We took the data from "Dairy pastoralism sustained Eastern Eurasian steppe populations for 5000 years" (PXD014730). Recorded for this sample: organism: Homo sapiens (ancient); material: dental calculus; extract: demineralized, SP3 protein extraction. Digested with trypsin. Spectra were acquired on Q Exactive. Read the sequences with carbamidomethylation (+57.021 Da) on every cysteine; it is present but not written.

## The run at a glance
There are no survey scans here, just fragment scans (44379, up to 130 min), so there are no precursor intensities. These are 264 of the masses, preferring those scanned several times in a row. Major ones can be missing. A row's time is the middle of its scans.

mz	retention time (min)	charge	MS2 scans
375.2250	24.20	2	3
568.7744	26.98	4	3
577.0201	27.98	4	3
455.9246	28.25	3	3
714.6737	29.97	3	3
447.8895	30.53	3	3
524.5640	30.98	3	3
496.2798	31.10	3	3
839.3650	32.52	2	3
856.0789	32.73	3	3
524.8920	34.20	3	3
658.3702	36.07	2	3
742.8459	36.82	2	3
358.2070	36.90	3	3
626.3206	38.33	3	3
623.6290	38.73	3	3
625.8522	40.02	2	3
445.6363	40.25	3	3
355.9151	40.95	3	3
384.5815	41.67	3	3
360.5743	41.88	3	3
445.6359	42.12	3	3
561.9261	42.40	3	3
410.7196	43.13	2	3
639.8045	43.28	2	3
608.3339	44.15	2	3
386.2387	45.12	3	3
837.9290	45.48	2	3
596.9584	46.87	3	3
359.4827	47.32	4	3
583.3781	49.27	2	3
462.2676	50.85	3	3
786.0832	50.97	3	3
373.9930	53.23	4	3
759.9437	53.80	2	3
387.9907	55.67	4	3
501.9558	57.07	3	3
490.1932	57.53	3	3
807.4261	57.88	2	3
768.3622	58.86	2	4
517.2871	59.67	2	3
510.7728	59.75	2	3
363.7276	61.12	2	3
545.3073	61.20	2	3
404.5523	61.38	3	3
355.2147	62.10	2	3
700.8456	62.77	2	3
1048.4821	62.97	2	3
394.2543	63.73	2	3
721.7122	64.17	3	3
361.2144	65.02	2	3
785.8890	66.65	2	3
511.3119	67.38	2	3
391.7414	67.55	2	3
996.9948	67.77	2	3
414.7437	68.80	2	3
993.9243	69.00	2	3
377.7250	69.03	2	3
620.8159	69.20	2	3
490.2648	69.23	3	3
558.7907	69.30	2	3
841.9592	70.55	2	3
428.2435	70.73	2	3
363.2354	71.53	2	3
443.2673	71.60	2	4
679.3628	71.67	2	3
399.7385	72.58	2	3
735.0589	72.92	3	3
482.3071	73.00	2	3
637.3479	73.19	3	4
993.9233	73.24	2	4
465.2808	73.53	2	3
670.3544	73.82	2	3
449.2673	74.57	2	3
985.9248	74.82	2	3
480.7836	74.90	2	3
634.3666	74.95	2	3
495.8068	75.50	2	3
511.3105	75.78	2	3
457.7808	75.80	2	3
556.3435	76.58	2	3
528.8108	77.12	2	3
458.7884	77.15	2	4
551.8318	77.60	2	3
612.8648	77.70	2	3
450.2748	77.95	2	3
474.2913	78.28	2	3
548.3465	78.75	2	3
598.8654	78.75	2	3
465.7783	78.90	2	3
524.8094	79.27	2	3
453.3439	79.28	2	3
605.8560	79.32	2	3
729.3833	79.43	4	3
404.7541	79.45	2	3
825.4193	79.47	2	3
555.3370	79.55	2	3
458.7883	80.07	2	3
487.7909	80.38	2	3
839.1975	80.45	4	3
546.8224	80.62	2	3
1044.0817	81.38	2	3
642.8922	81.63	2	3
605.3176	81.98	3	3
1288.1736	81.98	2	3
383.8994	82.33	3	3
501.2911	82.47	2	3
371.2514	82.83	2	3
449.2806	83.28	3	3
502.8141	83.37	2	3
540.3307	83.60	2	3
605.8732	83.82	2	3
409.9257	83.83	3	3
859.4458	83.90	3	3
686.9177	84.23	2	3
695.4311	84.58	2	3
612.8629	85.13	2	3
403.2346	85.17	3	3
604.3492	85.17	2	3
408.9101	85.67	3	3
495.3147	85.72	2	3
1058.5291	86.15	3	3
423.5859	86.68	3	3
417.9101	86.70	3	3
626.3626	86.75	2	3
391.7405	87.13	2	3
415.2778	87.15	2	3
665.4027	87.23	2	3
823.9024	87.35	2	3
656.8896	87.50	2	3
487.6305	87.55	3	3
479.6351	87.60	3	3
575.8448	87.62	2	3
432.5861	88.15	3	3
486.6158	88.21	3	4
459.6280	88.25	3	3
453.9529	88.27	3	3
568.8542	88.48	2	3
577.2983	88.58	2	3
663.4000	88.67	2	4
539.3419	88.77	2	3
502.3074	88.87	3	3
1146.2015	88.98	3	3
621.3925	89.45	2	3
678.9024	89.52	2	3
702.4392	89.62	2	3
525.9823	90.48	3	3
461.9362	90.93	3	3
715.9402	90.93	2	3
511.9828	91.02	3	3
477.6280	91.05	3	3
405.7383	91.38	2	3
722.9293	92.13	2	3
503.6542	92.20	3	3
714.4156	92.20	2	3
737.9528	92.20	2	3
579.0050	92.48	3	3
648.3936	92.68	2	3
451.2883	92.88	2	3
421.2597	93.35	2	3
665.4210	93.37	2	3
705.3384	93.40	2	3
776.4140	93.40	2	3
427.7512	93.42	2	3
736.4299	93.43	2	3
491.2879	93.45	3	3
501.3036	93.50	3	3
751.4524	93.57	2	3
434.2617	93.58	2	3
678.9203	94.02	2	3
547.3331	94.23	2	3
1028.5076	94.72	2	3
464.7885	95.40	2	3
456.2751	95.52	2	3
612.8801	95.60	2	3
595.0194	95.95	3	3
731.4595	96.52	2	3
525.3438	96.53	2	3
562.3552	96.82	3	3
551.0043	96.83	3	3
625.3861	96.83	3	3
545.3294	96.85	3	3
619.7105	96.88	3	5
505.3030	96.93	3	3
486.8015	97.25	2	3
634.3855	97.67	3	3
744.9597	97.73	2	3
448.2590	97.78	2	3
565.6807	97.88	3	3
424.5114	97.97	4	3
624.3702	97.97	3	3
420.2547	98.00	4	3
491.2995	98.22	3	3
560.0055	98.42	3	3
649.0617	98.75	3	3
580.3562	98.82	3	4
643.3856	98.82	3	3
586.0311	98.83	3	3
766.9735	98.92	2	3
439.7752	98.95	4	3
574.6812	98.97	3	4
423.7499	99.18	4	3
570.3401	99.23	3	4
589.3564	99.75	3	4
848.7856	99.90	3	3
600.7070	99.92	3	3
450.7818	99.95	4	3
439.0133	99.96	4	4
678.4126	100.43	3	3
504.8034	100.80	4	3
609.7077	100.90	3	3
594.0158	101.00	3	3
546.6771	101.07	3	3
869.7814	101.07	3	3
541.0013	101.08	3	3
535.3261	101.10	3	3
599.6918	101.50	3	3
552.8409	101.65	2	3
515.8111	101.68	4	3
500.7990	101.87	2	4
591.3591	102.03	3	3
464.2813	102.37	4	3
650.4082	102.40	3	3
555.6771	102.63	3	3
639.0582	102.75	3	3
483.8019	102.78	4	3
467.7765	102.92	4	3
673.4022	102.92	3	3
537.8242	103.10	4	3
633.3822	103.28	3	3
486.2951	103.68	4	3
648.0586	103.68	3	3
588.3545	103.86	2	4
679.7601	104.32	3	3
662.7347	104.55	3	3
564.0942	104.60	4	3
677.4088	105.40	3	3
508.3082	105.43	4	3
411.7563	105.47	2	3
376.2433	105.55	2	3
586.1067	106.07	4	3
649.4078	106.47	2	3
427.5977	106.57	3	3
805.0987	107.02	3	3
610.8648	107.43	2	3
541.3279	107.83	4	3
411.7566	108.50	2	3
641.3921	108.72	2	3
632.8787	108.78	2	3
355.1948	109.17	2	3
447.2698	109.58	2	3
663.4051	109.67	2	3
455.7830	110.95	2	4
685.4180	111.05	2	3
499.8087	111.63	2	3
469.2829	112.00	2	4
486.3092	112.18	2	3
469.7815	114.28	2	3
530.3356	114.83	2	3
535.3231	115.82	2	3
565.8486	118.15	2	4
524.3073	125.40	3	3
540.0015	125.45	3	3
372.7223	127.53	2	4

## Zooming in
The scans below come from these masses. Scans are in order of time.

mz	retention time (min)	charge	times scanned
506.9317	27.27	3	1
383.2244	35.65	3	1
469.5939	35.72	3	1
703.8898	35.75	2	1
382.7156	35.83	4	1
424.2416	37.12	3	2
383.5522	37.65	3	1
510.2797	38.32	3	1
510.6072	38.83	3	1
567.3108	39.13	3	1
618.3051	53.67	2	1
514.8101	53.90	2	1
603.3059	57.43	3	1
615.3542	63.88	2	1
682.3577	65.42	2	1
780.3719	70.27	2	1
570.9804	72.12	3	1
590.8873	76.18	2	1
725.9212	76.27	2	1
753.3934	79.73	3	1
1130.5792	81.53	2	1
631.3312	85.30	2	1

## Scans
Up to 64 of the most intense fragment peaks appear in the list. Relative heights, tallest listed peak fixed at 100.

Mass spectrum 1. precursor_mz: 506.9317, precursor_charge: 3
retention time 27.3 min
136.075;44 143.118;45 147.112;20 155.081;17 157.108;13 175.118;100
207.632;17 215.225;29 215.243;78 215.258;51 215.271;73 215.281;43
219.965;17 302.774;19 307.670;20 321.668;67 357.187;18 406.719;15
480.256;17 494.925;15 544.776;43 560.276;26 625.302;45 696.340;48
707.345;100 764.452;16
Likeliest peptide: RREAEAVFEQQR
Est. probability: 0.99
Annotation:
136.075;44[?] 143.118;45[?] 147.112;20[?] 155.081;17[?] 157.108;13[b2^2] 175.118;100[y1]
207.632;17[?] 215.225;29[?] 215.243;78[?] 215.258;51[?] 215.271;73[?] 215.281;43[?]
219.965;17[?] 302.774;19[?] 307.670;20[?] 321.668;67[b5^2] 357.187;18[b6^2] 406.719;15[b7^2]
480.256;17[b8^2] 494.925;15[?] 544.776;43[b9^2] 560.276;26[y4] 625.302;45[b5-NH3] 696.340;48[b6-NH3]
707.345;100[y5] 764.452;16[?]

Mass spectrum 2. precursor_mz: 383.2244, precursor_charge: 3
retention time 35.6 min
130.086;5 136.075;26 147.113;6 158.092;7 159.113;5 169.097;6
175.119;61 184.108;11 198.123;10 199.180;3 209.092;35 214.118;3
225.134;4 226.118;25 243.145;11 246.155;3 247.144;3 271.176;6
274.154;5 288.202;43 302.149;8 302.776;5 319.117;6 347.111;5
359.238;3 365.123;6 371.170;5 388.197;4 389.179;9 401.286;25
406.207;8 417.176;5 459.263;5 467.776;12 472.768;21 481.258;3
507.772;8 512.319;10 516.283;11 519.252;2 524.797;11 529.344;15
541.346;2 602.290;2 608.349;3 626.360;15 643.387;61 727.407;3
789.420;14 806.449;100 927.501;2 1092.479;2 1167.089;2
Likeliest peptide: VNKYNQLLR
Est. probability: 0.99
Annotation:
130.086;5[?] 136.075;26[immonium Y] 147.113;6[?] 158.092;7[y1-NH3] 159.113;5[?] 169.097;6[?]
175.119;61[y1] 184.108;11[?] 198.123;10[?] 199.180;3[?] 209.092;35[?] 214.118;3[b2]
225.134;4[?] 226.118;25[?] 243.145;11[internal-NK] 246.155;3[?] 247.144;3[?] 271.176;6[y2-NH3]
274.154;5[?] 288.202;43[y2] 302.149;8[?] 302.776;5[?] 319.117;6[?] 347.111;5[?]
359.238;3[?] 365.123;6[?] 371.170;5[?] 388.197;4[?] 389.179;9[?] 401.286;25[y3]
406.207;8[internal-NKY] 417.176;5[?] 459.263;5[y7-NH3^2] 467.776;12[y7^2] 472.768;21[?] 481.258;3[?]
507.772;8[?] 512.319;10[y4-NH3] 516.283;11[y8-NH3^2] 519.252;2[internal-YNQL] 524.797;11[y8^2] 529.344;15[y4]
541.346;2[?] 602.290;2[b5-NH3] 608.349;3[?] 626.360;15[y5-NH3] 643.387;61[y5] 727.407;3[?]
789.420;14[y6-NH3] 806.449;100[y6] 927.501;2[?] 1092.479;2[?] 1167.089;2[?]

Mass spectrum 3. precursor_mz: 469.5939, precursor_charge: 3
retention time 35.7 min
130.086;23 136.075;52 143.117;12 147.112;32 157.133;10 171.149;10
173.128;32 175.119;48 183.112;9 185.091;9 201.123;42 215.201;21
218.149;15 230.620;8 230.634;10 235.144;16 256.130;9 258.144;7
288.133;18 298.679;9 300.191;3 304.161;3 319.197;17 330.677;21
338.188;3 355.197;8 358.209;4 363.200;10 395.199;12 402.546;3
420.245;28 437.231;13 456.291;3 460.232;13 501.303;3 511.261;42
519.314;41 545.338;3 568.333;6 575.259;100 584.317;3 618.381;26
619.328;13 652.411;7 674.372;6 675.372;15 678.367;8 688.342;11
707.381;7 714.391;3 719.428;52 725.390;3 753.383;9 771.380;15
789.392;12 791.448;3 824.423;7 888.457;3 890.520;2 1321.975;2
Likeliest peptide: VRGM(ox)DITVVTTAK
Est. probability: 0.99
Annotation:
130.086;23[y1-NH3] 136.075;52[?] 143.117;12[?] 147.112;32[y1] 157.133;10[?] 171.149;10[?]
173.128;32[?] 175.119;48[?] 183.112;9[?] 185.091;9[?] 201.123;42[y2-NH3] 215.201;21[?]
218.149;15[y2] 230.620;8[b4^2] 230.634;10[?] 235.144;16[?] 256.130;9[?] 258.144;7[?]
288.133;18[b5^2] 298.679;9[?] 300.191;3[internal-TVV] 304.161;3[?] 319.197;17[y3] 330.677;21[?]
338.188;3[?] 355.197;8[?] 358.209;4[?] 363.200;10[?] 395.199;12[b7^2] 402.546;3[?]
420.245;28[y4] 437.231;13[?] 456.291;3[?] 460.232;13[b4] 501.303;3[y5-H2O] 511.261;42[b5-CH4SO]
519.314;41[y5] 545.338;3[?] 568.333;6[?] 575.259;100[b5] 584.317;3[?] 618.381;26[y6]
619.328;13[?] 652.411;7[?] 674.372;6[?] 675.372;15[?] 678.367;8[?] 688.342;11[b6]
707.381;7[?] 714.391;3[?] 719.428;52[y7] 725.390;3[b7-CH4SO] 753.383;9[?] 771.380;15[b7-H2O]
789.392;12[b7] 791.448;3[?] 824.423;7[?] 888.457;3[b8] 890.520;2[?] 1321.975;2[?]

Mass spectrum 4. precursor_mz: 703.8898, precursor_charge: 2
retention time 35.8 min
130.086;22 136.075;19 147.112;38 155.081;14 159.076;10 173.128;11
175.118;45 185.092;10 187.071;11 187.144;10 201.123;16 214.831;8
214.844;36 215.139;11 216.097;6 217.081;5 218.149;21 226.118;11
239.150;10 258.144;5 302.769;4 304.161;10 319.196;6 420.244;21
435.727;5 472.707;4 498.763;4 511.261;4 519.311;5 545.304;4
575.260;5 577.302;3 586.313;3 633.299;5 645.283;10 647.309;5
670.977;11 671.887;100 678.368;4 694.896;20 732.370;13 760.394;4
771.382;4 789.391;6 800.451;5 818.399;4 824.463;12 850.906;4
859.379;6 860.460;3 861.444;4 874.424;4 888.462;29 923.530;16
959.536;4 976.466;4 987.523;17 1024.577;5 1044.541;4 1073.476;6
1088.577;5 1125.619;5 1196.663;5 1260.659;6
Same neutral mass as scan 3, at another charge and at about the same time. The peaks in common include scan 3's b5, b7, b8, y1, y2, y3, y4 and y5.
Likeliest peptide: VRGM(ox)DITVVTTAK
Est. probability: 0.99
Annotation:
130.086;22[y1-NH3] 136.075;19[?] 147.112;38[y1] 155.081;14[?] 159.076;10[?] 173.128;11[?]
175.118;45[?] 185.092;10[?] 187.071;11[?] 187.144;10[?] 201.123;16[y2-NH3] 214.831;8[?]
214.844;36[?] 215.139;11[?] 216.097;6[?] 217.081;5[?] 218.149;21[y2] 226.118;11[?]
239.150;10[b2-NH3] 258.144;5[?] 302.769;4[?] 304.161;10[?] 319.196;6[y3] 420.244;21[y4]
435.727;5[b8-H2O^2] 472.707;4[?] 498.763;4[?] 511.261;4[b5-CH4SO] 519.311;5[y5] 545.304;4[?]
575.260;5[b5] 577.302;3[?] 586.313;3[b11-H2O^2] 633.299;5[?] 645.283;10[?] 647.309;5[?]
670.977;11[?] 671.887;100[p-CH4SO^2] 678.368;4[?] 694.896;20[?] 732.370;13[?] 760.394;4[?]
771.382;4[b7-H2O] 789.391;6[b7] 800.451;5[?] 818.399;4[?] 824.463;12[b8-CH4SO] 850.906;4[?]
859.379;6[?] 860.460;3[a8] 861.444;4[?] 874.424;4[?] 888.462;29[b8] 923.530;16[b9-CH4SO]
959.536;4[a9] 976.466;4[?] 987.523;17[b9] 1024.577;5[b10-CH4SO] 1044.541;4[?] 1073.476;6[?]
1088.577;5[b10] 1125.619;5[b11-CH4SO] 1196.663;5[b12-CH4SO] 1260.659;6[b12]

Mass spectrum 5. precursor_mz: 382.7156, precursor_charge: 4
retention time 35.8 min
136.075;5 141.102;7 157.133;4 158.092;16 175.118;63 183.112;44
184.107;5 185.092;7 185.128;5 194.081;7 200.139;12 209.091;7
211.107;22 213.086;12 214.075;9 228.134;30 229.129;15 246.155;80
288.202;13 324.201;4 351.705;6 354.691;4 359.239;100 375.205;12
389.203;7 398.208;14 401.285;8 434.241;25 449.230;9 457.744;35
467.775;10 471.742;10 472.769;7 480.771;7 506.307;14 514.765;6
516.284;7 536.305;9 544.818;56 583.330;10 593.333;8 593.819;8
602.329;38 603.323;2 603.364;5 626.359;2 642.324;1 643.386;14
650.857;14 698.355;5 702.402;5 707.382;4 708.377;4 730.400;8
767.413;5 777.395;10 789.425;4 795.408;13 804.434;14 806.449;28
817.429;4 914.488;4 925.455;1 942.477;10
Likeliest peptide: LNPDKRPNSFLAR
Est. probability: 0.99
Annotation:
136.075;5[?] 141.102;7[?] 157.133;4[internal-LA-CO] 158.092;16[y1-NH3] 175.118;63[y1] 183.112;44[?]
184.107;5[?] 185.092;7[internal-PD-CO] 185.128;5[internal-LA] 194.081;7[?] 200.139;12[a2] 209.091;7[?]
211.107;22[b2-NH3] 213.086;12[internal-PD] 214.075;9[?] 228.134;30[b2] 229.129;15[y2-NH3] 246.155;80[y2]
288.202;13[?] 324.201;4[?] 351.705;6[?] 354.691;4[?] 359.239;100[y3] 375.205;12[?]
389.203;7[?] 398.208;14[?] 401.285;8[?] 434.241;25[y11^3] 449.230;9[?] 457.744;35[?]
467.775;10[?] 471.742;10[?] 472.769;7[?] 480.771;7[y8^2] 506.307;14[y4] 514.765;6[?]
516.284;7[?] 536.305;9[y9-NH3^2] 544.818;56[y9^2] 583.330;10[?] 593.333;8[y5] 593.819;8[y10-NH3^2]
602.329;38[y10^2] 603.323;2[?] 603.364;5[?] 626.359;2[?] 642.324;1[?] 643.386;14[?]
650.857;14[y11^2] 698.355;5[?] 702.402;5[?] 707.382;4[y6] 708.377;4[internal-PDKRPN] 730.400;8[?]
767.413;5[?] 777.395;10[?] 789.425;4[?] 795.408;13[?] 804.434;14[y7] 806.449;28[?]
817.429;4[?] 914.488;4[?] 925.455;1[?] 942.477;10[?]

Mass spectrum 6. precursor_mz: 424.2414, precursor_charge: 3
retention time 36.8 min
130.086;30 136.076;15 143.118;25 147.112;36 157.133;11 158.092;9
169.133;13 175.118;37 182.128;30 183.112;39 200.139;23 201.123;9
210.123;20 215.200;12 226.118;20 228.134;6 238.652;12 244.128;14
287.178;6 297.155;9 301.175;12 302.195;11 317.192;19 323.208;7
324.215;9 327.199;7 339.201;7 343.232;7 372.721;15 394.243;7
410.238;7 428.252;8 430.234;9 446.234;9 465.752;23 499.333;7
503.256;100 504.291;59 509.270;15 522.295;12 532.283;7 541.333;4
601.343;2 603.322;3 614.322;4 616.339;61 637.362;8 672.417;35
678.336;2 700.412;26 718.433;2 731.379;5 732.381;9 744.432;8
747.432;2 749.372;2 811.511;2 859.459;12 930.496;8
Likeliest peptide: QVIADKLGEAAR
Est. probability: 0.99
Annotation:
130.086;30[?] 136.076;15[?] 143.118;25[?] 147.112;36[?] 157.133;11[?] 158.092;9[y1-NH3]
169.133;13[?] 175.118;37[y1] 182.128;30[?] 183.112;39[?] 200.139;23[a2] 201.123;9[?]
210.123;20[b2-H2O] 215.200;12[?] 226.118;20[?] 228.134;6[b2] 238.652;12[?] 244.128;14[internal-DK]
287.178;6[?] 297.155;9[?] 301.175;12[?] 302.195;11[?] 317.192;19[y3] 323.208;7[b3-H2O]
324.215;9[?] 327.199;7[?] 339.201;7[?] 343.232;7[?] 372.721;15[y7^2] 394.243;7[b4-H2O]
410.238;7[?] 428.252;8[internal-IADK] 430.234;9[y8^2] 446.234;9[y4] 465.752;23[y9^2] 499.333;7[?]
503.256;100[y5] 504.291;59[?] 509.270;15[b5-H2O] 522.295;12[y10^2] 532.283;7[?] 541.333;4[?]
601.343;2[?] 603.322;3[?] 614.322;4[?] 616.339;61[y6] 637.362;8[b6-H2O] 672.417;35[?]
678.336;2[?] 700.412;26[?] 718.433;2[?] 731.379;5[?] 732.381;9[?] 744.432;8[y7]
747.432;2[?] 749.372;2[?] 811.511;2[?] 859.459;12[y8] 930.496;8[y9]

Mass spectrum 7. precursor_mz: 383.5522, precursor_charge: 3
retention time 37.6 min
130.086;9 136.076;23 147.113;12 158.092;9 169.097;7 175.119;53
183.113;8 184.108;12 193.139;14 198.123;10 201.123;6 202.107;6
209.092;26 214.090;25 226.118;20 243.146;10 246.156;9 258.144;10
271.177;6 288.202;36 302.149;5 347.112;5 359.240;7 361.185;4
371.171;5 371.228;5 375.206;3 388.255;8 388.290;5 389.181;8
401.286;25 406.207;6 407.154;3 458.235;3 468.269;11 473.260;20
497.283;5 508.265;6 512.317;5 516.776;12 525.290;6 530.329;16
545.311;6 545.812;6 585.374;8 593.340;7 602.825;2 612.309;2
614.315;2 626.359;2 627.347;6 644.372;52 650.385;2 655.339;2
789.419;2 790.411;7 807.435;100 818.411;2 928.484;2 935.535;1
Compared with scan 2, the neutral mass is about 0.98 Da heavier. Shared peaks include scan 2's y1, y2 and y3. Shifted by that mass, divided by the ion's charge: scan 2's y4 to 530.329, y5 to 644.372, y6 to 807.435, y7^2 to 468.269, y8^2 to 525.290.
Likeliest peptide: VNKYNQ(deam)LLR
Est. probability: 0.98
Annotation:
130.086;9[?] 136.076;23[immonium Y] 147.113;12[?] 158.092;9[y1-NH3] 169.097;7[?] 175.119;53[y1]
183.113;8[?] 184.108;12[?] 193.139;14[?] 198.123;10[?] 201.123;6[?] 202.107;6[?]
209.092;26[?] 214.090;25[?] 226.118;20[?] 243.146;10[internal-NK] 246.156;9[?] 258.144;10[?]
271.177;6[y2-NH3] 288.202;36[y2] 302.149;5[?] 347.112;5[?] 359.240;7[?] 361.185;4[?]
371.171;5[?] 371.228;5[?] 375.206;3[?] 388.255;8[?] 388.290;5[?] 389.181;8[?]
401.286;25[y3] 406.207;6[internal-NKY] 407.154;3[internal-YNQ(deam)] 458.235;3[?] 468.269;11[y7^2] 473.260;20[?]
497.283;5[?] 508.265;6[?] 512.317;5[y4-H2O] 516.776;12[y8-NH3^2] 525.290;6[y8^2] 530.329;16[y4]
545.311;6[?] 545.812;6[?] 585.374;8[?] 593.340;7[?] 602.825;2[?] 612.309;2[?]
614.315;2[?] 626.359;2[?] 627.347;6[y5-NH3] 644.372;52[y5] 650.385;2[?] 655.339;2[?]
789.419;2[?] 790.411;7[y6-NH3] 807.435;100[y6] 818.411;2[?] 928.484;2[?] 935.535;1[y7]

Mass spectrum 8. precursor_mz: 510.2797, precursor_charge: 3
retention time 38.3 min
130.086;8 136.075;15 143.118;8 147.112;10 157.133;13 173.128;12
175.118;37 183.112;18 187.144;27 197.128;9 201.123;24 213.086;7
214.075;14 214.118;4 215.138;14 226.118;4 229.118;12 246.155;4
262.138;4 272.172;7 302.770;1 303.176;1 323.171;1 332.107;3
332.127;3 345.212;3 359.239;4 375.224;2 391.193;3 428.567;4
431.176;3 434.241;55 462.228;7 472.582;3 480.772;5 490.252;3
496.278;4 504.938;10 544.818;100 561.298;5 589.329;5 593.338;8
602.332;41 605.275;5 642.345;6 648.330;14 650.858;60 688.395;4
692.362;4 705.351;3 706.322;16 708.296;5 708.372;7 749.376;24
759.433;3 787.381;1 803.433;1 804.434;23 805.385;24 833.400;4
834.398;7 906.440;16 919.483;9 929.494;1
Against scan 5, the neutral mass is about 0.98 Da heavier. Shared peaks include scan 5's y3, y5, y7, y8^2, y9^2, y10^2, y11^2 and y11^3. Shifted by that mass: that scan's b2 to 229.118.
Likeliest peptide: LN(deam)PDKRPNSFLAR
Est. probability: 0.99
Annotation:
130.086;8[?] 136.075;15[?] 143.118;8[?] 147.112;10[?] 157.133;13[?] 173.128;12[?]
175.118;37[y1] 183.112;18[?] 187.144;27[?] 197.128;9[?] 201.123;24[a2] 213.086;7[internal-N(deam)P]
214.075;14[?] 214.118;4[?] 215.138;14[?] 226.118;4[?] 229.118;12[b2] 246.155;4[y2]
262.138;4[?] 272.172;7[?] 302.770;1[?] 303.176;1[?] 323.171;1[?] 332.107;3[?]
332.127;3[?] 345.212;3[?] 359.239;4[y3] 375.224;2[?] 391.193;3[?] 428.567;4[?]
431.176;3[?] 434.241;55[y11^3] 462.228;7[?] 472.582;3[y12^3] 480.772;5[y8^2] 490.252;3[?]
496.278;4[?] 504.938;10[?] 544.818;100[y9^2] 561.298;5[?] 589.329;5[?] 593.338;8[y5]
602.332;41[y10^2] 605.275;5[?] 642.345;6[b11^2] 648.330;14[?] 650.858;60[y11^2] 688.395;4[?]
692.362;4[?] 705.351;3[?] 706.322;16[?] 708.296;5[?] 708.372;7[y12^2] 749.376;24[?]
759.433;3[?] 787.381;1[?] 803.433;1[?] 804.434;23[y7] 805.385;24[?] 833.400;4[?]
834.398;7[?] 906.440;16[?] 919.483;9[?] 929.494;1[?]

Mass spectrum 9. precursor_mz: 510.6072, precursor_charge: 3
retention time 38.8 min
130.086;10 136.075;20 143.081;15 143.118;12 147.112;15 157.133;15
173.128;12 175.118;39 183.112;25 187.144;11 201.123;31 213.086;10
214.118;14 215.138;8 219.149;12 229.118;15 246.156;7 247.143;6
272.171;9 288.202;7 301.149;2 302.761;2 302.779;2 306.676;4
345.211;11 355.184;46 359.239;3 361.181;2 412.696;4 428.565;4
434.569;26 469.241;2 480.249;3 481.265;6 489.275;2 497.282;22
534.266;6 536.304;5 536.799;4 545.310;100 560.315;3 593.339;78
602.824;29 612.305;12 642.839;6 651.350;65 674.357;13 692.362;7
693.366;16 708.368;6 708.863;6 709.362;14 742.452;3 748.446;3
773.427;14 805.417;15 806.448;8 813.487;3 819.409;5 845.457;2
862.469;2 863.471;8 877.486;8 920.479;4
Compared with scan 8, this peptide measures about 0.98 Da heavier. Shared peaks include scan 8's b2, y1, y2, y3 and y5. Shifted by that mass, divided by the ion's charge: scan 8's y7 to 805.417, y8^2 to 481.265, y9^2 to 545.310, y10^2 to 602.824, y11^2 to 651.350.
Likeliest peptide: LN(deam)PDKRPN(deam)SFLAR
Est. probability: 0.99
Annotation:
130.086;10[?] 136.075;20[?] 143.081;15[?] 143.118;12[?] 147.112;15[?] 157.133;15[?]
173.128;12[?] 175.118;39[y1] 183.112;25[?] 187.144;11[?] 201.123;31[a2] 213.086;10[internal-N(deam)P]
214.118;14[?] 215.138;8[?] 219.149;12[?] 229.118;15[b2] 246.156;7[y2] 247.143;6[?]
272.171;9[?] 288.202;7[?] 301.149;2[?] 302.761;2[?] 302.779;2[?] 306.676;4[?]
345.211;11[?] 355.184;46[?] 359.239;3[y3] 361.181;2[?] 412.696;4[?] 428.565;4[?]
434.569;26[y11^3] 469.241;2[b8^2] 480.249;3[?] 481.265;6[y8^2] 489.275;2[?] 497.282;22[internal-PDKR]
534.266;6[?] 536.304;5[y9-H2O^2] 536.799;4[y9-NH3^2] 545.310;100[y9^2] 560.315;3[?] 593.339;78[y5]
602.824;29[y10^2] 612.305;12[?] 642.839;6[?] 651.350;65[y11^2] 674.357;13[?] 692.362;7[?]
693.366;16[?] 708.368;6[y6] 708.863;6[y12^2] 709.362;14[internal-PDKRPN(deam)] 742.452;3[?] 748.446;3[?]
773.427;14[?] 805.417;15[y7] 806.448;8[?] 813.487;3[?] 819.409;5[?] 845.457;2[?]
862.469;2[?] 863.471;8[?] 877.486;8[?] 920.479;4[?]

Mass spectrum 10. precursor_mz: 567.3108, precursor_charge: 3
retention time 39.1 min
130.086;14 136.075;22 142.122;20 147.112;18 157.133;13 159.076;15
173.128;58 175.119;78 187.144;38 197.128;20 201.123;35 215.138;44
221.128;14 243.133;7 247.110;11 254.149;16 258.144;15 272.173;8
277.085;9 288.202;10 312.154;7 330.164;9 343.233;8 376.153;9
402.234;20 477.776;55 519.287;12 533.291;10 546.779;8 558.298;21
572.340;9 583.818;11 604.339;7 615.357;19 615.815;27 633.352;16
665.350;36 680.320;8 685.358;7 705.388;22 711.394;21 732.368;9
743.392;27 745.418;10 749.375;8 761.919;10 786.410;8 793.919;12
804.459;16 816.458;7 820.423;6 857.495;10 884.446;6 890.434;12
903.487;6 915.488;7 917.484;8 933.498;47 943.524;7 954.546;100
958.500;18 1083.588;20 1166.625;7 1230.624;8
Likeliest peptide: LTGVVM(ox)EPGGKGVNVAR
Est. probability: 0.99
Annotation:
130.086;14[?] 136.075;22[?] 142.122;20[?] 147.112;18[?] 157.133;13[?] 159.076;15[internal-TG]
173.128;58[?] 175.119;78[y1] 187.144;38[a2] 197.128;20[b2-H2O] 201.123;35[?] 215.138;44[b2]
221.128;14[?] 243.133;7[?] 247.110;11[internal-VM(ox)] 254.149;16[b3-H2O] 258.144;15[internal-TGV] 272.173;8[?]
277.085;9[internal-M(ox)E] 288.202;10[?] 312.154;7[?] 330.164;9[?] 343.233;8[?] 376.153;9[internal-VM(ox)E]
402.234;20[?] 477.776;55[y10^2] 519.287;12[?] 533.291;10[y11-H2O^2] 546.779;8[?] 558.298;21[?]
572.340;9[?] 583.818;11[y12-CH4SO^2] 604.339;7[?] 615.357;19[y6] 615.815;27[y12^2] 633.352;16[y13-CH4SO^2]
665.350;36[y13^2] 680.320;8[?] 685.358;7[?] 705.388;22[?] 711.394;21[y15-CH4SO^2] 732.368;9[?]
743.392;27[y15^2] 745.418;10[?] 749.375;8[?] 761.919;10[y16-CH4SO^2] 786.410;8[?] 793.919;12[y16^2]
804.459;16[?] 816.458;7[?] 820.423;6[?] 857.495;10[y9] 884.446;6[?] 890.434;12[?]
903.487;6[?] 915.488;7[?] 917.484;8[?] 933.498;47[?] 943.524;7[?] 954.546;100[y10]
958.500;18[?] 1083.588;20[y11] 1166.625;7[y12-CH4SO] 1230.624;8[y12]

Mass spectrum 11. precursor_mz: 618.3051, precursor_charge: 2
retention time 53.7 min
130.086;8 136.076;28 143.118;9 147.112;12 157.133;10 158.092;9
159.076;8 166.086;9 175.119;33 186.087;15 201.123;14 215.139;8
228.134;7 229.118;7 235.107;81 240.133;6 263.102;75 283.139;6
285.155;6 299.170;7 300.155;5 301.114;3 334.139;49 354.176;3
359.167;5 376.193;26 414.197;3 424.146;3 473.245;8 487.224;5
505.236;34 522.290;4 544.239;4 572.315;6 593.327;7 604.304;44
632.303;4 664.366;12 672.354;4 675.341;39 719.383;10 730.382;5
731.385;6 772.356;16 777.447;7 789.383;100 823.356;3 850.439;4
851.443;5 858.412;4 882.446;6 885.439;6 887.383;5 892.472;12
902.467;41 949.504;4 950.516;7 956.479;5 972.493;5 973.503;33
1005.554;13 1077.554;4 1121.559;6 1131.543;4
Likeliest peptide: DFALNAVESGGR
Est. probability: 0.99
Annotation:
130.086;8[?] 136.076;28[?] 143.118;9[?] 147.112;12[?] 157.133;10[?] 158.092;9[y1-NH3]
159.076;8[?] 166.086;9[?] 175.119;33[y1] 186.087;15[internal-NA] 201.123;14[internal-VE-CO] 215.139;8[?]
228.134;7[internal-LN] 229.118;7[internal-VE] 235.107;81[a2] 240.133;6[?] 263.102;75[b2] 283.139;6[?]
285.155;6[internal-NAV] 299.170;7[internal-ALN] 300.155;5[internal-AVE] 301.114;3[?] 334.139;49[b3] 354.176;3[?]
359.167;5[y4-NH3] 376.193;26[y4] 414.197;3[internal-NAVE] 424.146;3[?] 473.245;8[?] 487.224;5[y5-H2O]
505.236;34[y5] 522.290;4[?] 544.239;4[b5-NH3] 572.315;6[?] 593.327;7[?] 604.304;44[y6]
632.303;4[b6] 664.366;12[?] 672.354;4[?] 675.341;39[y7] 719.383;10[?] 730.382;5[?]
731.385;6[?] 772.356;16[y8-NH3] 777.447;7[?] 789.383;100[y8] 823.356;3[?] 850.439;4[?]
851.443;5[?] 858.412;4[?] 882.446;6[?] 885.439;6[y9-NH3] 887.383;5[?] 892.472;12[?]
902.467;41[y9] 949.504;4[?] 950.516;7[?] 956.479;5[y10-NH3] 972.493;5[?] 973.503;33[y10]
1005.554;13[?] 1077.554;4[?] 1121.559;6[?] 1131.543;4[?]

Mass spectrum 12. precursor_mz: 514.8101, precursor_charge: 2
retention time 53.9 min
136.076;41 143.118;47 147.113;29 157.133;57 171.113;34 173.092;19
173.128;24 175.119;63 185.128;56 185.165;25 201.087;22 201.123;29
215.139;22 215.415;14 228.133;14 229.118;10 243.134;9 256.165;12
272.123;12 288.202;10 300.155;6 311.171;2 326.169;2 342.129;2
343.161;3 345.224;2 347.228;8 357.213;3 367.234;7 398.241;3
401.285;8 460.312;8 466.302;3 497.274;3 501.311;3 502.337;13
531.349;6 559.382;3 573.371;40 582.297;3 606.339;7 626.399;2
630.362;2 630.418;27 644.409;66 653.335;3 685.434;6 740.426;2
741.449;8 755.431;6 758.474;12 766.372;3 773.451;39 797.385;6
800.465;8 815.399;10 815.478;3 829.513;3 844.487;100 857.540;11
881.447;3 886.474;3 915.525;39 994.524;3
Likeliest peptide: LAAQ(deam)AATLLR
Est. probability: 0.99
Annotation:
136.076;41[?] 143.118;47[?] 147.113;29[?] 157.133;57[a2] 171.113;34[?] 173.092;19[internal-AT]
173.128;24[?] 175.119;63[y1] 185.128;56[b2] 185.165;25[?] 201.087;22[internal-AQ(deam)] 201.123;29[?]
215.139;22[internal-TL] 215.415;14[?] 228.133;14[?] 229.118;10[?] 243.134;9[?] 256.165;12[b3]
272.123;12[internal-AAQ(deam)] 288.202;10[y2] 300.155;6[?] 311.171;2[?] 326.169;2[?] 342.129;2[?]
343.161;3[internal-AAQ(deam)A] 345.224;2[?] 347.228;8[?] 357.213;3[internal-AATL] 367.234;7[?] 398.241;3[?]
401.285;8[y3] 460.312;8[?] 466.302;3[?] 497.274;3[?] 501.311;3[?] 502.337;13[y4]
531.349;6[?] 559.382;3[?] 573.371;40[y5] 582.297;3[?] 606.339;7[?] 626.399;2[y6-H2O]
630.362;2[?] 630.418;27[?] 644.409;66[y6] 653.335;3[?] 685.434;6[?] 740.426;2[?]
741.449;8[?] 755.431;6[?] 758.474;12[?] 766.372;3[?] 773.451;39[y7] 797.385;6[?]
800.465;8[?] 815.399;10[?] 815.478;3[?] 829.513;3[?] 844.487;100[y8] 857.540;11[?]
881.447;3[?] 886.474;3[?] 915.525;39[y9] 994.524;3[?]

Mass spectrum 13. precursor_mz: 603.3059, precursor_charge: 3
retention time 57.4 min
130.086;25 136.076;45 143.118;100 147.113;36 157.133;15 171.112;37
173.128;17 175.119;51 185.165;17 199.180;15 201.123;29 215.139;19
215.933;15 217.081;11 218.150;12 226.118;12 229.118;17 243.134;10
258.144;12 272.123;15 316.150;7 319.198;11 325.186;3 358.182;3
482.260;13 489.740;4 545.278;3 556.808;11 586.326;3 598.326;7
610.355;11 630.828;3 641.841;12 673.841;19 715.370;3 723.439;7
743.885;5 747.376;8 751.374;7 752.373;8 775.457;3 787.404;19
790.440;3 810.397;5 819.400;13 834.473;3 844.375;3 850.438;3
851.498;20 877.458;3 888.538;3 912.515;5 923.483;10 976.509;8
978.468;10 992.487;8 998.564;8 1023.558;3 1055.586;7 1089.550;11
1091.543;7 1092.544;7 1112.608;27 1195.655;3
Likeliest peptide: AVSGFSM(ox)GGFGALKYTAK
Est. probability: 0.99
Annotation:
130.086;25[y1-NH3] 136.076;45[immonium Y] 143.118;100[a2] 147.113;36[y1] 157.133;15[?] 171.112;37[b2]
173.128;17[?] 175.119;51[?] 185.165;17[?] 199.180;15[?] 201.123;29[y2-NH3] 215.139;19[?]
215.933;15[?] 217.081;11[?] 218.150;12[y2] 226.118;12[?] 229.118;17[?] 243.134;10[?]
258.144;12[b3] 272.123;15[?] 316.150;7[?] 319.198;11[y3] 325.186;3[?] 358.182;3[?]
482.260;13[y4] 489.740;4[?] 545.278;3[?] 556.808;11[y11^2] 586.326;3[?] 598.326;7[?]
610.355;11[y5] 630.828;3[?] 641.841;12[y13-CH4SO^2] 673.841;19[y13^2] 715.370;3[?] 723.439;7[y6]
743.885;5[?] 747.376;8[y14^2] 751.374;7[?] 752.373;8[?] 775.457;3[?] 787.404;19[y16-CH4SO^2]
790.440;3[?] 810.397;5[y16-H2O^2] 819.400;13[y16^2] 834.473;3[y8-NH3] 844.375;3[?] 850.438;3[?]
851.498;20[y8] 877.458;3[?] 888.538;3[?] 912.515;5[?] 923.483;10[?] 976.509;8[?]
978.468;10[?] 992.487;8[?] 998.564;8[y9] 1023.558;3[?] 1055.586;7[y10] 1089.550;11[?]
1091.543;7[?] 1092.544;7[?] 1112.608;27[y11] 1195.655;3[?]

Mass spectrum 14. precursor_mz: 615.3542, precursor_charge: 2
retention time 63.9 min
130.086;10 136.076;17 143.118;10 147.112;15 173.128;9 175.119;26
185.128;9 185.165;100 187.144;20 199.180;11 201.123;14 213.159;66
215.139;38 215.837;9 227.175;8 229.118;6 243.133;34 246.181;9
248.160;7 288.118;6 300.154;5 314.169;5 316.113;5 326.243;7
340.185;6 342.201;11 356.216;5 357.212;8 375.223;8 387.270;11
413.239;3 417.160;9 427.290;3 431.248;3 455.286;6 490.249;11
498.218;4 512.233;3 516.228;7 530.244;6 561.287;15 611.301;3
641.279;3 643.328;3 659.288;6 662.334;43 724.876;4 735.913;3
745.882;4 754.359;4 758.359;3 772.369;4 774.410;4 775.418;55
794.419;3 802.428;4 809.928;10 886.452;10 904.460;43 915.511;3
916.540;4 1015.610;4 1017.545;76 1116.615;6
Likeliest peptide: LVLEITADEVK
Est. probability: 0.99
Annotation:
130.086;10[y1-NH3] 136.076;17[?] 143.118;10[?] 147.112;15[y1] 173.128;9[?] 175.119;26[?]
185.128;9[?] 185.165;100[a2] 187.144;20[internal-IT-CO] 199.180;11[?] 201.123;14[internal-EV-CO] 213.159;66[b2]
215.139;38[internal-IT] 215.837;9[?] 227.175;8[?] 229.118;6[internal-EV] 243.133;34[internal-LE] 246.181;9[y2]
248.160;7[?] 288.118;6[internal-TAD] 300.154;5[?] 314.169;5[?] 316.113;5[internal-ADE] 326.243;7[b3]
340.185;6[?] 342.201;11[internal-VLE] 356.216;5[internal-LEI] 357.212;8[y3-H2O] 375.223;8[y3] 387.270;11[?]
413.239;3[?] 417.160;9[internal-TADE] 427.290;3[a4] 431.248;3[?] 455.286;6[b4] 490.249;11[y4]
498.218;4[?] 512.233;3[?] 516.228;7[?] 530.244;6[?] 561.287;15[y5] 611.301;3[?]
641.279;3[?] 643.328;3[?] 659.288;6[?] 662.334;43[y6] 724.876;4[?] 735.913;3[?]
745.882;4[?] 754.359;4[?] 758.359;3[?] 772.369;4[?] 774.410;4[?] 775.418;55[y7]
794.419;3[?] 802.428;4[?] 809.928;10[?] 886.452;10[y8-H2O] 904.460;43[y8] 915.511;3[?]
916.540;4[?] 1015.610;4[?] 1017.545;76[y9] 1116.615;6[y10]

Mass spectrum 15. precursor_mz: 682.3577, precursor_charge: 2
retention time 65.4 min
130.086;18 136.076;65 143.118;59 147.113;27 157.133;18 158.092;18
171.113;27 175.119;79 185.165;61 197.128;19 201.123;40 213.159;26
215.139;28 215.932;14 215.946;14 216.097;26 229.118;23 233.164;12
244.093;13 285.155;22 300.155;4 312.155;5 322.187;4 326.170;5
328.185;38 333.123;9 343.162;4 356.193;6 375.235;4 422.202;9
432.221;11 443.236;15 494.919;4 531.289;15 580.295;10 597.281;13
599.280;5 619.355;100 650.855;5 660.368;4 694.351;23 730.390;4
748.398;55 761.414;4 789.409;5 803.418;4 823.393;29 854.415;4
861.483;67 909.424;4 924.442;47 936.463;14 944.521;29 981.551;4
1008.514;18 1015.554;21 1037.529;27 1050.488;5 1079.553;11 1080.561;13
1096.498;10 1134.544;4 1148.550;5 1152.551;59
Likeliest peptide: GLNAM(ox)IEPFISR
Est. probability: 0.99
Annotation:
130.086;18[?] 136.076;65[?] 143.118;59[a2] 147.113;27[?] 157.133;18[?] 158.092;18[y1-NH3]
171.113;27[b2] 175.119;79[y1] 185.165;61[?] 197.128;19[?] 201.123;40[?] 213.159;26[?]
215.139;28[?] 215.932;14[?] 215.946;14[?] 216.097;26[?] 229.118;23[?] 233.164;12[?]
244.093;13[?] 285.155;22[b3] 300.155;4[?] 312.155;5[?] 322.187;4[?] 326.170;5[?]
328.185;38[?] 333.123;9[internal-NAM(ox)] 343.162;4[?] 356.193;6[b4] 375.235;4[y3] 422.202;9[?]
432.221;11[?] 443.236;15[?] 494.919;4[?] 531.289;15[?] 580.295;10[?] 597.281;13[?]
599.280;5[b6-NH3] 619.355;100[y5] 650.855;5[?] 660.368;4[?] 694.351;23[?] 730.390;4[y6-H2O]
748.398;55[y6] 761.414;4[?] 789.409;5[?] 803.418;4[?] 823.393;29[?] 854.415;4[?]
861.483;67[y7] 909.424;4[?] 924.442;47[?] 936.463;14[?] 944.521;29[y8-CH4SO] 981.551;4[?]
1008.514;18[y8] 1015.554;21[y9-CH4SO] 1037.529;27[?] 1050.488;5[?] 1079.553;11[y9] 1080.561;13[y9 isotope]
1096.498;10[?] 1134.544;4[?] 1148.550;5[?] 1152.551;59[?]

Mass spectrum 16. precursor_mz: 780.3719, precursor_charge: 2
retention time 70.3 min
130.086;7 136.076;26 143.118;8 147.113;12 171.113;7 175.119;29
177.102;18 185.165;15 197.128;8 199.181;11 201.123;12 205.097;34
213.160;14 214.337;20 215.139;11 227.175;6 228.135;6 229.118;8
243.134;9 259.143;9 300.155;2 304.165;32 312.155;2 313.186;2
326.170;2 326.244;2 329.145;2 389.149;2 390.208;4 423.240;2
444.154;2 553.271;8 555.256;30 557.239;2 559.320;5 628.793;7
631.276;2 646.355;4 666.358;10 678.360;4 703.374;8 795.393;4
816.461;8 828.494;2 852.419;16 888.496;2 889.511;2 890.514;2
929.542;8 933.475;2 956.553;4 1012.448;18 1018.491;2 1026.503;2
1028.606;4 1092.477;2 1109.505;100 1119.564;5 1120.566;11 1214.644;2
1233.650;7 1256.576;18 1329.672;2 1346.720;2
Likeliest peptide: GFVFPCGEIYGGTR
Est. probability: 0.99
Annotation:
130.086;7[?] 136.076;26[immonium Y] 143.118;8[?] 147.113;12[?] 171.113;7[?] 175.119;29[y1]
177.102;18[a2] 185.165;15[?] 197.128;8[?] 199.181;11[?] 201.123;12[?] 205.097;34[b2]
213.160;14[?] 214.337;20[?] 215.139;11[internal-EI-CO] 227.175;6[?] 228.135;6[?] 229.118;8[?]
243.134;9[internal-EI] 259.143;9[y2-NH3] 300.155;2[internal-GEI] 304.165;32[b3] 312.155;2[?] 313.186;2[?]
326.170;2[?] 326.244;2[?] 329.145;2[?] 389.149;2[?] 390.208;4[y4] 423.240;2[?]
444.154;2[internal-PCGE] 553.271;8[y5] 555.256;30[y10^2] 557.239;2[internal-PCGEI] 559.320;5[?] 628.793;7[y11^2]
631.276;2[?] 646.355;4[?] 666.358;10[y6] 678.360;4[?] 703.374;8[?] 795.393;4[y7]
816.461;8[?] 828.494;2[?] 852.419;16[y8] 888.496;2[?] 889.511;2[?] 890.514;2[?]
929.542;8[?] 933.475;2[?] 956.553;4[?] 1012.448;18[y9] 1018.491;2[?] 1026.503;2[?]
1028.606;4[?] 1092.477;2[y10-NH3] 1109.505;100[y10] 1119.564;5[?] 1120.566;11[?] 1214.644;2[?]
1233.650;7[?] 1256.576;18[y11] 1329.672;2[?] 1346.720;2[?]

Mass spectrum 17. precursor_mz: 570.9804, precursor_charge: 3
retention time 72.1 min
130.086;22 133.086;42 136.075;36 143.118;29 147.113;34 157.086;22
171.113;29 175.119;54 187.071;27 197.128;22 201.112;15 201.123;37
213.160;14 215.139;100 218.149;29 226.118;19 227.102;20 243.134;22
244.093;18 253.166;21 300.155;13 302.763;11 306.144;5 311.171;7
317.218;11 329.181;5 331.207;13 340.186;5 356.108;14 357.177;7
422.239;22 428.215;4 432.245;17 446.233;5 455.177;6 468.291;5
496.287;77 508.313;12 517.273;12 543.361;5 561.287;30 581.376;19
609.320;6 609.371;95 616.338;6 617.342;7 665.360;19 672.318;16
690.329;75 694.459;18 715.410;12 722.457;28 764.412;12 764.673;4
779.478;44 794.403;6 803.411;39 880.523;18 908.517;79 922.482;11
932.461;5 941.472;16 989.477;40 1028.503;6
Likeliest peptide: LRPEILGEIQ(deam)EDVAK
Est. probability: 0.99
Annotation:
130.086;22[y1-NH3] 133.086;42[?] 136.075;36[?] 143.118;29[internal-LG-CO] 147.113;34[y1] 157.086;22[?]
171.113;29[internal-LG] 175.119;54[b3-H2O^2] 187.071;27[internal-GE] 197.128;22[?] 201.112;15[?] 201.123;37[y2-NH3]
213.160;14[?] 215.139;100[internal-EI-CO] 218.149;29[y2] 226.118;19[?] 227.102;20[internal-PE] 243.134;22[internal-EI]
244.093;18[?] 253.166;21[b2-NH3] 300.155;13[internal-LGE] 302.763;11[?] 306.144;5[?] 311.171;7[?]
317.218;11[y3] 329.181;5[?] 331.207;13[?] 340.186;5[internal-PEI] 356.108;14[?] 357.177;7[?]
422.239;22[?] 428.215;4[?] 432.245;17[y4] 446.233;5[?] 455.177;6[?] 468.291;5[a4]
496.287;77[b4] 508.313;12[?] 517.273;12[?] 543.361;5[?] 561.287;30[y5] 581.376;19[a5]
609.320;6[?] 609.371;95[b5] 616.338;6[?] 617.342;7[?] 665.360;19[?] 672.318;16[y6-H2O]
690.329;75[y6] 694.459;18[a6] 715.410;12[?] 722.457;28[b6] 764.412;12[?] 764.673;4[?]
779.478;44[b7] 794.403;6[?] 803.411;39[y7] 880.523;18[a8] 908.517;79[b8] 922.482;11[?]
932.461;5[y8] 941.472;16[?] 989.477;40[y9] 1028.503;6[?]

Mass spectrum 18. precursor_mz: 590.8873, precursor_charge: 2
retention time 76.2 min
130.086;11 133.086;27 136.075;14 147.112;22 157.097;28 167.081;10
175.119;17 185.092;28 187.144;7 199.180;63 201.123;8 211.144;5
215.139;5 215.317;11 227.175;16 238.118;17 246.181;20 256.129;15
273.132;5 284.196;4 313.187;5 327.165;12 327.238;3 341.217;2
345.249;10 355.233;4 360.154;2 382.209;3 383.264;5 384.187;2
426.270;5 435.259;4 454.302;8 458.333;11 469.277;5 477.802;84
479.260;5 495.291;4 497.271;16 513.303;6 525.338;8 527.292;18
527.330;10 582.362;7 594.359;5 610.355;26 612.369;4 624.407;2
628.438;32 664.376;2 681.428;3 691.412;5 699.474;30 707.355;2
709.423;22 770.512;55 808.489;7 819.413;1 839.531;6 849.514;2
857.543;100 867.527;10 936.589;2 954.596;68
Likeliest peptide: LLPSAAGLLVVK
Est. probability: 0.99
Annotation:
130.086;11[y1-NH3] 133.086;27[?] 136.075;14[?] 147.112;22[y1] 157.097;28[internal-PS-CO] 167.081;10[internal-PS-H2O]
175.119;17[?] 185.092;28[internal-PS] 187.144;7[?] 199.180;63[a2] 201.123;8[?] 211.144;5[internal-LP]
215.139;5[?] 215.317;11[?] 227.175;16[b2] 238.118;17[internal-PSA-H2O] 246.181;20[y2] 256.129;15[internal-PSA]
273.132;5[?] 284.196;4[internal-GLL] 313.187;5[internal-AAGL] 327.165;12[internal-PSAA] 327.238;3[y3-H2O] 341.217;2[?]
345.249;10[y3] 355.233;4[internal-AGLL] 360.154;2[?] 382.209;3[?] 383.264;5[internal-GLLV] 384.187;2[internal-PSAAG]
426.270;5[?] 435.259;4[?] 454.302;8[?] 458.333;11[y4] 469.277;5[?] 477.802;84[y10^2]
479.260;5[?] 495.291;4[?] 497.271;16[internal-PSAAGL] 513.303;6[?] 525.338;8[y11-H2O^2] 527.292;18[?]
527.330;10[?] 582.362;7[a7] 594.359;5[?] 610.355;26[b7] 612.369;4[?] 624.407;2[?]
628.438;32[y6] 664.376;2[?] 681.428;3[?] 691.412;5[?] 699.474;30[y7] 707.355;2[?]
709.423;22[?] 770.512;55[y8] 808.489;7[?] 819.413;1[?] 839.531;6[y9-H2O] 849.514;2[?]
857.543;100[y9] 867.527;10[?] 936.589;2[y10-H2O] 954.596;68[y10]

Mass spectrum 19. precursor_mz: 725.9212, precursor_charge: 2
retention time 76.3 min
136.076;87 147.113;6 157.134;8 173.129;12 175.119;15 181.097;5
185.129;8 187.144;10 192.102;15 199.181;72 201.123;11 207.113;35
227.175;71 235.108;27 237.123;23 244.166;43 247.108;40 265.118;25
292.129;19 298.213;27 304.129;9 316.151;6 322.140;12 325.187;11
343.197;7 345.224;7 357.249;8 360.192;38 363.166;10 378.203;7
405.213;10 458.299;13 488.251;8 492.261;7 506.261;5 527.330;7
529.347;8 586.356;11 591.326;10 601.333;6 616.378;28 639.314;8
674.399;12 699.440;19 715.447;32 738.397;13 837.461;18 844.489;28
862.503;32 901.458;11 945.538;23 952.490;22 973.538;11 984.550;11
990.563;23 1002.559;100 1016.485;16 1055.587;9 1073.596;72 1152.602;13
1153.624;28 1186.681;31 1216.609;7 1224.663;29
Likeliest peptide: LLAYQYLQTLPK
Est. probability: 0.99
Annotation:
136.076;87[immonium Y] 147.113;6[y1] 157.134;8[?] 173.129;12[?] 175.119;15[?] 181.097;5[?]
185.129;8[?] 187.144;10[?] 192.102;15[?] 199.181;72[a2] 201.123;11[?] 207.113;35[?]
227.175;71[b2] 235.108;27[?] 237.123;23[?] 244.166;43[y2] 247.108;40[?] 265.118;25[?]
292.129;19[?] 298.213;27[b3] 304.129;9[?] 316.151;6[?] 322.140;12[?] 325.187;11[internal-LQT-H2O]
343.197;7[internal-LQT] 345.224;7[?] 357.249;8[y3] 360.192;38[?] 363.166;10[internal-AYQ] 378.203;7[?]
405.213;10[internal-QYL] 458.299;13[y4] 488.251;8[?] 492.261;7[?] 506.261;5[internal-YLQT] 527.330;7[?]
529.347;8[?] 586.356;11[y5] 591.326;10[?] 601.333;6[?] 616.378;28[?] 639.314;8[?]
674.399;12[?] 699.440;19[y6] 715.447;32[?] 738.397;13[?] 837.461;18[?] 844.489;28[y7-H2O]
862.503;32[y7] 901.458;11[?] 945.538;23[?] 952.490;22[?] 973.538;11[y8-NH3] 984.550;11[?]
990.563;23[y8] 1002.559;100[?] 1016.485;16[?] 1055.587;9[?] 1073.596;72[?] 1152.602;13[?]
1153.624;28[y9] 1186.681;31[?] 1216.609;7[?] 1224.663;29[y10]

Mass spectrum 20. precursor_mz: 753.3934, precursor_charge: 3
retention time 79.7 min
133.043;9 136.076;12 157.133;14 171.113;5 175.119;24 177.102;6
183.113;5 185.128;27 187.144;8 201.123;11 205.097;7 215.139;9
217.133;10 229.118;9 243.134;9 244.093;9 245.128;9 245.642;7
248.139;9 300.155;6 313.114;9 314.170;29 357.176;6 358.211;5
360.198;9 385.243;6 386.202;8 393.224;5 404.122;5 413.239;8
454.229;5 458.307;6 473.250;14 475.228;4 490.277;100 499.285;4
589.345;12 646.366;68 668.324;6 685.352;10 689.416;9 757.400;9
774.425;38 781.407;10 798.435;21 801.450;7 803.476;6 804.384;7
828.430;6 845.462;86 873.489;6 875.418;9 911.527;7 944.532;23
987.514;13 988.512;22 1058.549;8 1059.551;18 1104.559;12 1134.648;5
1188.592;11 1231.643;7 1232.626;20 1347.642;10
Likeliest peptide: LAEVSANIIDQCVAQGVPFAR
Est. probability: 0.99
Annotation:
133.043;9[immonium C(cam)] 136.076;12[?] 157.133;14[a2] 171.113;5[internal-VA] 175.119;24[y1] 177.102;6[?]
183.113;5[?] 185.128;27[b2] 187.144;8[?] 201.123;11[internal-EV-CO] 205.097;7[?] 215.139;9[?]
217.133;10[internal-PF-CO] 229.118;9[internal-EV] 243.134;9[?] 244.093;9[internal-DQ] 245.128;9[internal-PF] 245.642;7[y4^2]
248.139;9[?] 300.155;6[internal-AEV] 313.114;9[?] 314.170;29[b3] 357.176;6[internal-IDQ] 358.211;5[?]
360.198;9[?] 385.243;6[a4] 386.202;8[internal-SANI] 393.224;5[y3] 404.122;5[internal-DQC] 413.239;8[b4]
454.229;5[?] 458.307;6[?] 473.250;14[y4-NH3] 475.228;4[?] 490.277;100[y4] 499.285;4[?]
589.345;12[y5] 646.366;68[y6] 668.324;6[b7-NH3] 685.352;10[b7] 689.416;9[?] 757.400;9[y7-NH3]
774.425;38[y7] 781.407;10[b8-NH3] 798.435;21[b8] 801.450;7[?] 803.476;6[?] 804.384;7[?]
828.430;6[y8-NH3] 845.462;86[y8] 873.489;6[?] 875.418;9[?] 911.527;7[b9] 944.532;23[y9]
987.514;13[?] 988.512;22[?] 1058.549;8[?] 1059.551;18[?] 1104.559;12[y10] 1134.648;5[?]
1188.592;11[?] 1231.643;7[?] 1232.626;20[y11] 1347.642;10[y12]

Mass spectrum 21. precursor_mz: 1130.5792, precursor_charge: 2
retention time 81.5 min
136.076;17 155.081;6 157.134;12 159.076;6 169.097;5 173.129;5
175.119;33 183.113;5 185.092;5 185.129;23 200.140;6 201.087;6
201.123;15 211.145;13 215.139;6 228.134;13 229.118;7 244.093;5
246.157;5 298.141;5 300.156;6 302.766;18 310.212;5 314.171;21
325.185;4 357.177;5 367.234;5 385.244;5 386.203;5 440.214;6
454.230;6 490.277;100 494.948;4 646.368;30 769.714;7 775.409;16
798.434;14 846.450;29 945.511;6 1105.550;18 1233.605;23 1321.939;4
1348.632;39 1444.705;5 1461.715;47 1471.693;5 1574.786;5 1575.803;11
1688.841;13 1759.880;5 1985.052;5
Likeliest peptide: LAEVSANIIDQCVAQ(deam)GVPFAR via the M+1 peak
Est. probability: 0.90
Annotation:
136.076;17[?] 155.081;6[?] 157.134;12[a2] 159.076;6[internal-SA] 169.097;5[?] 173.129;5[?]
175.119;33[y1] 183.113;5[?] 185.092;5[?] 185.129;23[b2] 200.140;6[internal-NI-CO] 201.087;6[internal-AE]
201.123;15[internal-EV-CO] 211.145;13[?] 215.139;6[?] 228.134;13[internal-NI] 229.118;7[internal-EV] 244.093;5[internal-DQ]
246.157;5[y2] 298.141;5[?] 300.156;6[internal-AEV] 302.766;18[?] 310.212;5[?] 314.171;21[b3]
325.185;4[?] 357.177;5[internal-IDQ] 367.234;5[?] 385.244;5[?] 386.203;5[internal-SANI] 440.214;6[?]
454.230;6[?] 490.277;100[y4] 494.948;4[?] 646.368;30[y6] 769.714;7[?] 775.409;16[y7]
798.434;14[b8] 846.450;29[y8] 945.511;6[y9] 1105.550;18[y10] 1233.605;23[y11] 1321.939;4[?]
1348.632;39[y12] 1444.705;5[?] 1461.715;47[y13] 1471.693;5[?] 1574.786;5[y14] 1575.803;11[?]
1688.841;13[y15] 1759.880;5[y16] 1985.052;5[?]

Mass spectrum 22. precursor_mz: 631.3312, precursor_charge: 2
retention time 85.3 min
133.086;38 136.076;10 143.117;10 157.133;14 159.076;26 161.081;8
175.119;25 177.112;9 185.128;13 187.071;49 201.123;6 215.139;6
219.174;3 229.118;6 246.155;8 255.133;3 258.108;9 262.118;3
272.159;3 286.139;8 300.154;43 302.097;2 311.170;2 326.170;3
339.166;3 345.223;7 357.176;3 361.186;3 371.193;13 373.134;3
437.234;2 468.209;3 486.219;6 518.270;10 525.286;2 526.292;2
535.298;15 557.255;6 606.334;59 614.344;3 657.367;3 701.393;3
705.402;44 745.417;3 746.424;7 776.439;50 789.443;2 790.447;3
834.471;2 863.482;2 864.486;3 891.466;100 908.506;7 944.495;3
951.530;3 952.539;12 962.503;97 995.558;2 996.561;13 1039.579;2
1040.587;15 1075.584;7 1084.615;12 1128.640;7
Likeliest peptide: DALADAVAW(kyn)VAR
Est. probability: 0.90
Annotation:
133.086;38[?] 136.076;10[?] 143.117;10[?] 157.133;14[internal-AL-CO] 159.076;26[a2] 161.081;8[?]
175.119;25[y1] 177.112;9[?] 185.128;13[internal-AL] 187.071;49[b2] 201.123;6[?] 215.139;6[?]
219.174;3[?] 229.118;6[?] 246.155;8[y2] 255.133;3[?] 258.108;9[internal-ADA] 262.118;3[internal-AW(kyn)]
272.159;3[a3] 286.139;8[internal-DAV] 300.154;43[b3] 302.097;2[?] 311.170;2[?] 326.170;3[?]
339.166;3[?] 345.223;7[y3] 357.176;3[internal-ADAV] 361.186;3[internal-VAW(kyn)] 371.193;13[b4] 373.134;3[?]
437.234;2[y8-H2O^2] 468.209;3[b5-H2O] 486.219;6[b5] 518.270;10[y4-NH3] 525.286;2[?] 526.292;2[?]
535.298;15[y4] 557.255;6[b6] 606.334;59[y5] 614.344;3[?] 657.367;3[?] 701.393;3[?]
705.402;44[y6] 745.417;3[?] 746.424;7[?] 776.439;50[y7] 789.443;2[?] 790.447;3[?]
834.471;2[?] 863.482;2[?] 864.486;3[?] 891.466;100[y8] 908.506;7[?] 944.495;3[y9-H2O]
951.530;3[?] 952.539;12[?] 962.503;97[y9] 995.558;2[?] 996.561;13[?] 1039.579;2[?]
1040.587;15[?] 1075.584;7[y10] 1084.615;12[?] 1128.640;7[?]

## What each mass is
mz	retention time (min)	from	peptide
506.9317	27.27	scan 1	RREAEAVFEQQR
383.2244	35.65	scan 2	VNKYNQLLR
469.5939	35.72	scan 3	VRGM(ox)DITVVTTAK
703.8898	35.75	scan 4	VRGM(ox)DITVVTTAK
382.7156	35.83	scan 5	LNPDKRPNSFLAR
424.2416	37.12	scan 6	QVIADKLGEAAR
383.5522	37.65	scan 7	VNKYNQ(deam)LLR
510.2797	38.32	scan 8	LN(deam)PDKRPNSFLAR
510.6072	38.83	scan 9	LN(deam)PDKRPN(deam)SFLAR
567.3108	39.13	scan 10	LTGVVM(ox)EPGGKGVNVAR
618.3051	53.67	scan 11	DFALNAVESGGR
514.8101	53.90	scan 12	LAAQ(deam)AATLLR
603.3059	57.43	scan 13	AVSGFSM(ox)GGFGALKYTAK
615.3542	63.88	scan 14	LVLEITADEVK
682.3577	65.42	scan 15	GLNAM(ox)IEPFISR
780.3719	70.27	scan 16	GFVFPCGEIYGGTR
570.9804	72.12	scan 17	LRPEILGEIQ(deam)EDVAK
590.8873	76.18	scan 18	LLPSAAGLLVVK
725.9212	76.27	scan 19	LLAYQYLQTLPK
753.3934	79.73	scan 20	LAEVSANIIDQCVAQGVPFAR
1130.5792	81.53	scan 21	LAEVSANIIDQCVAQ(deam)GVPFAR via the M+1 peak
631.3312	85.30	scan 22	DALADAVAW(kyn)VAR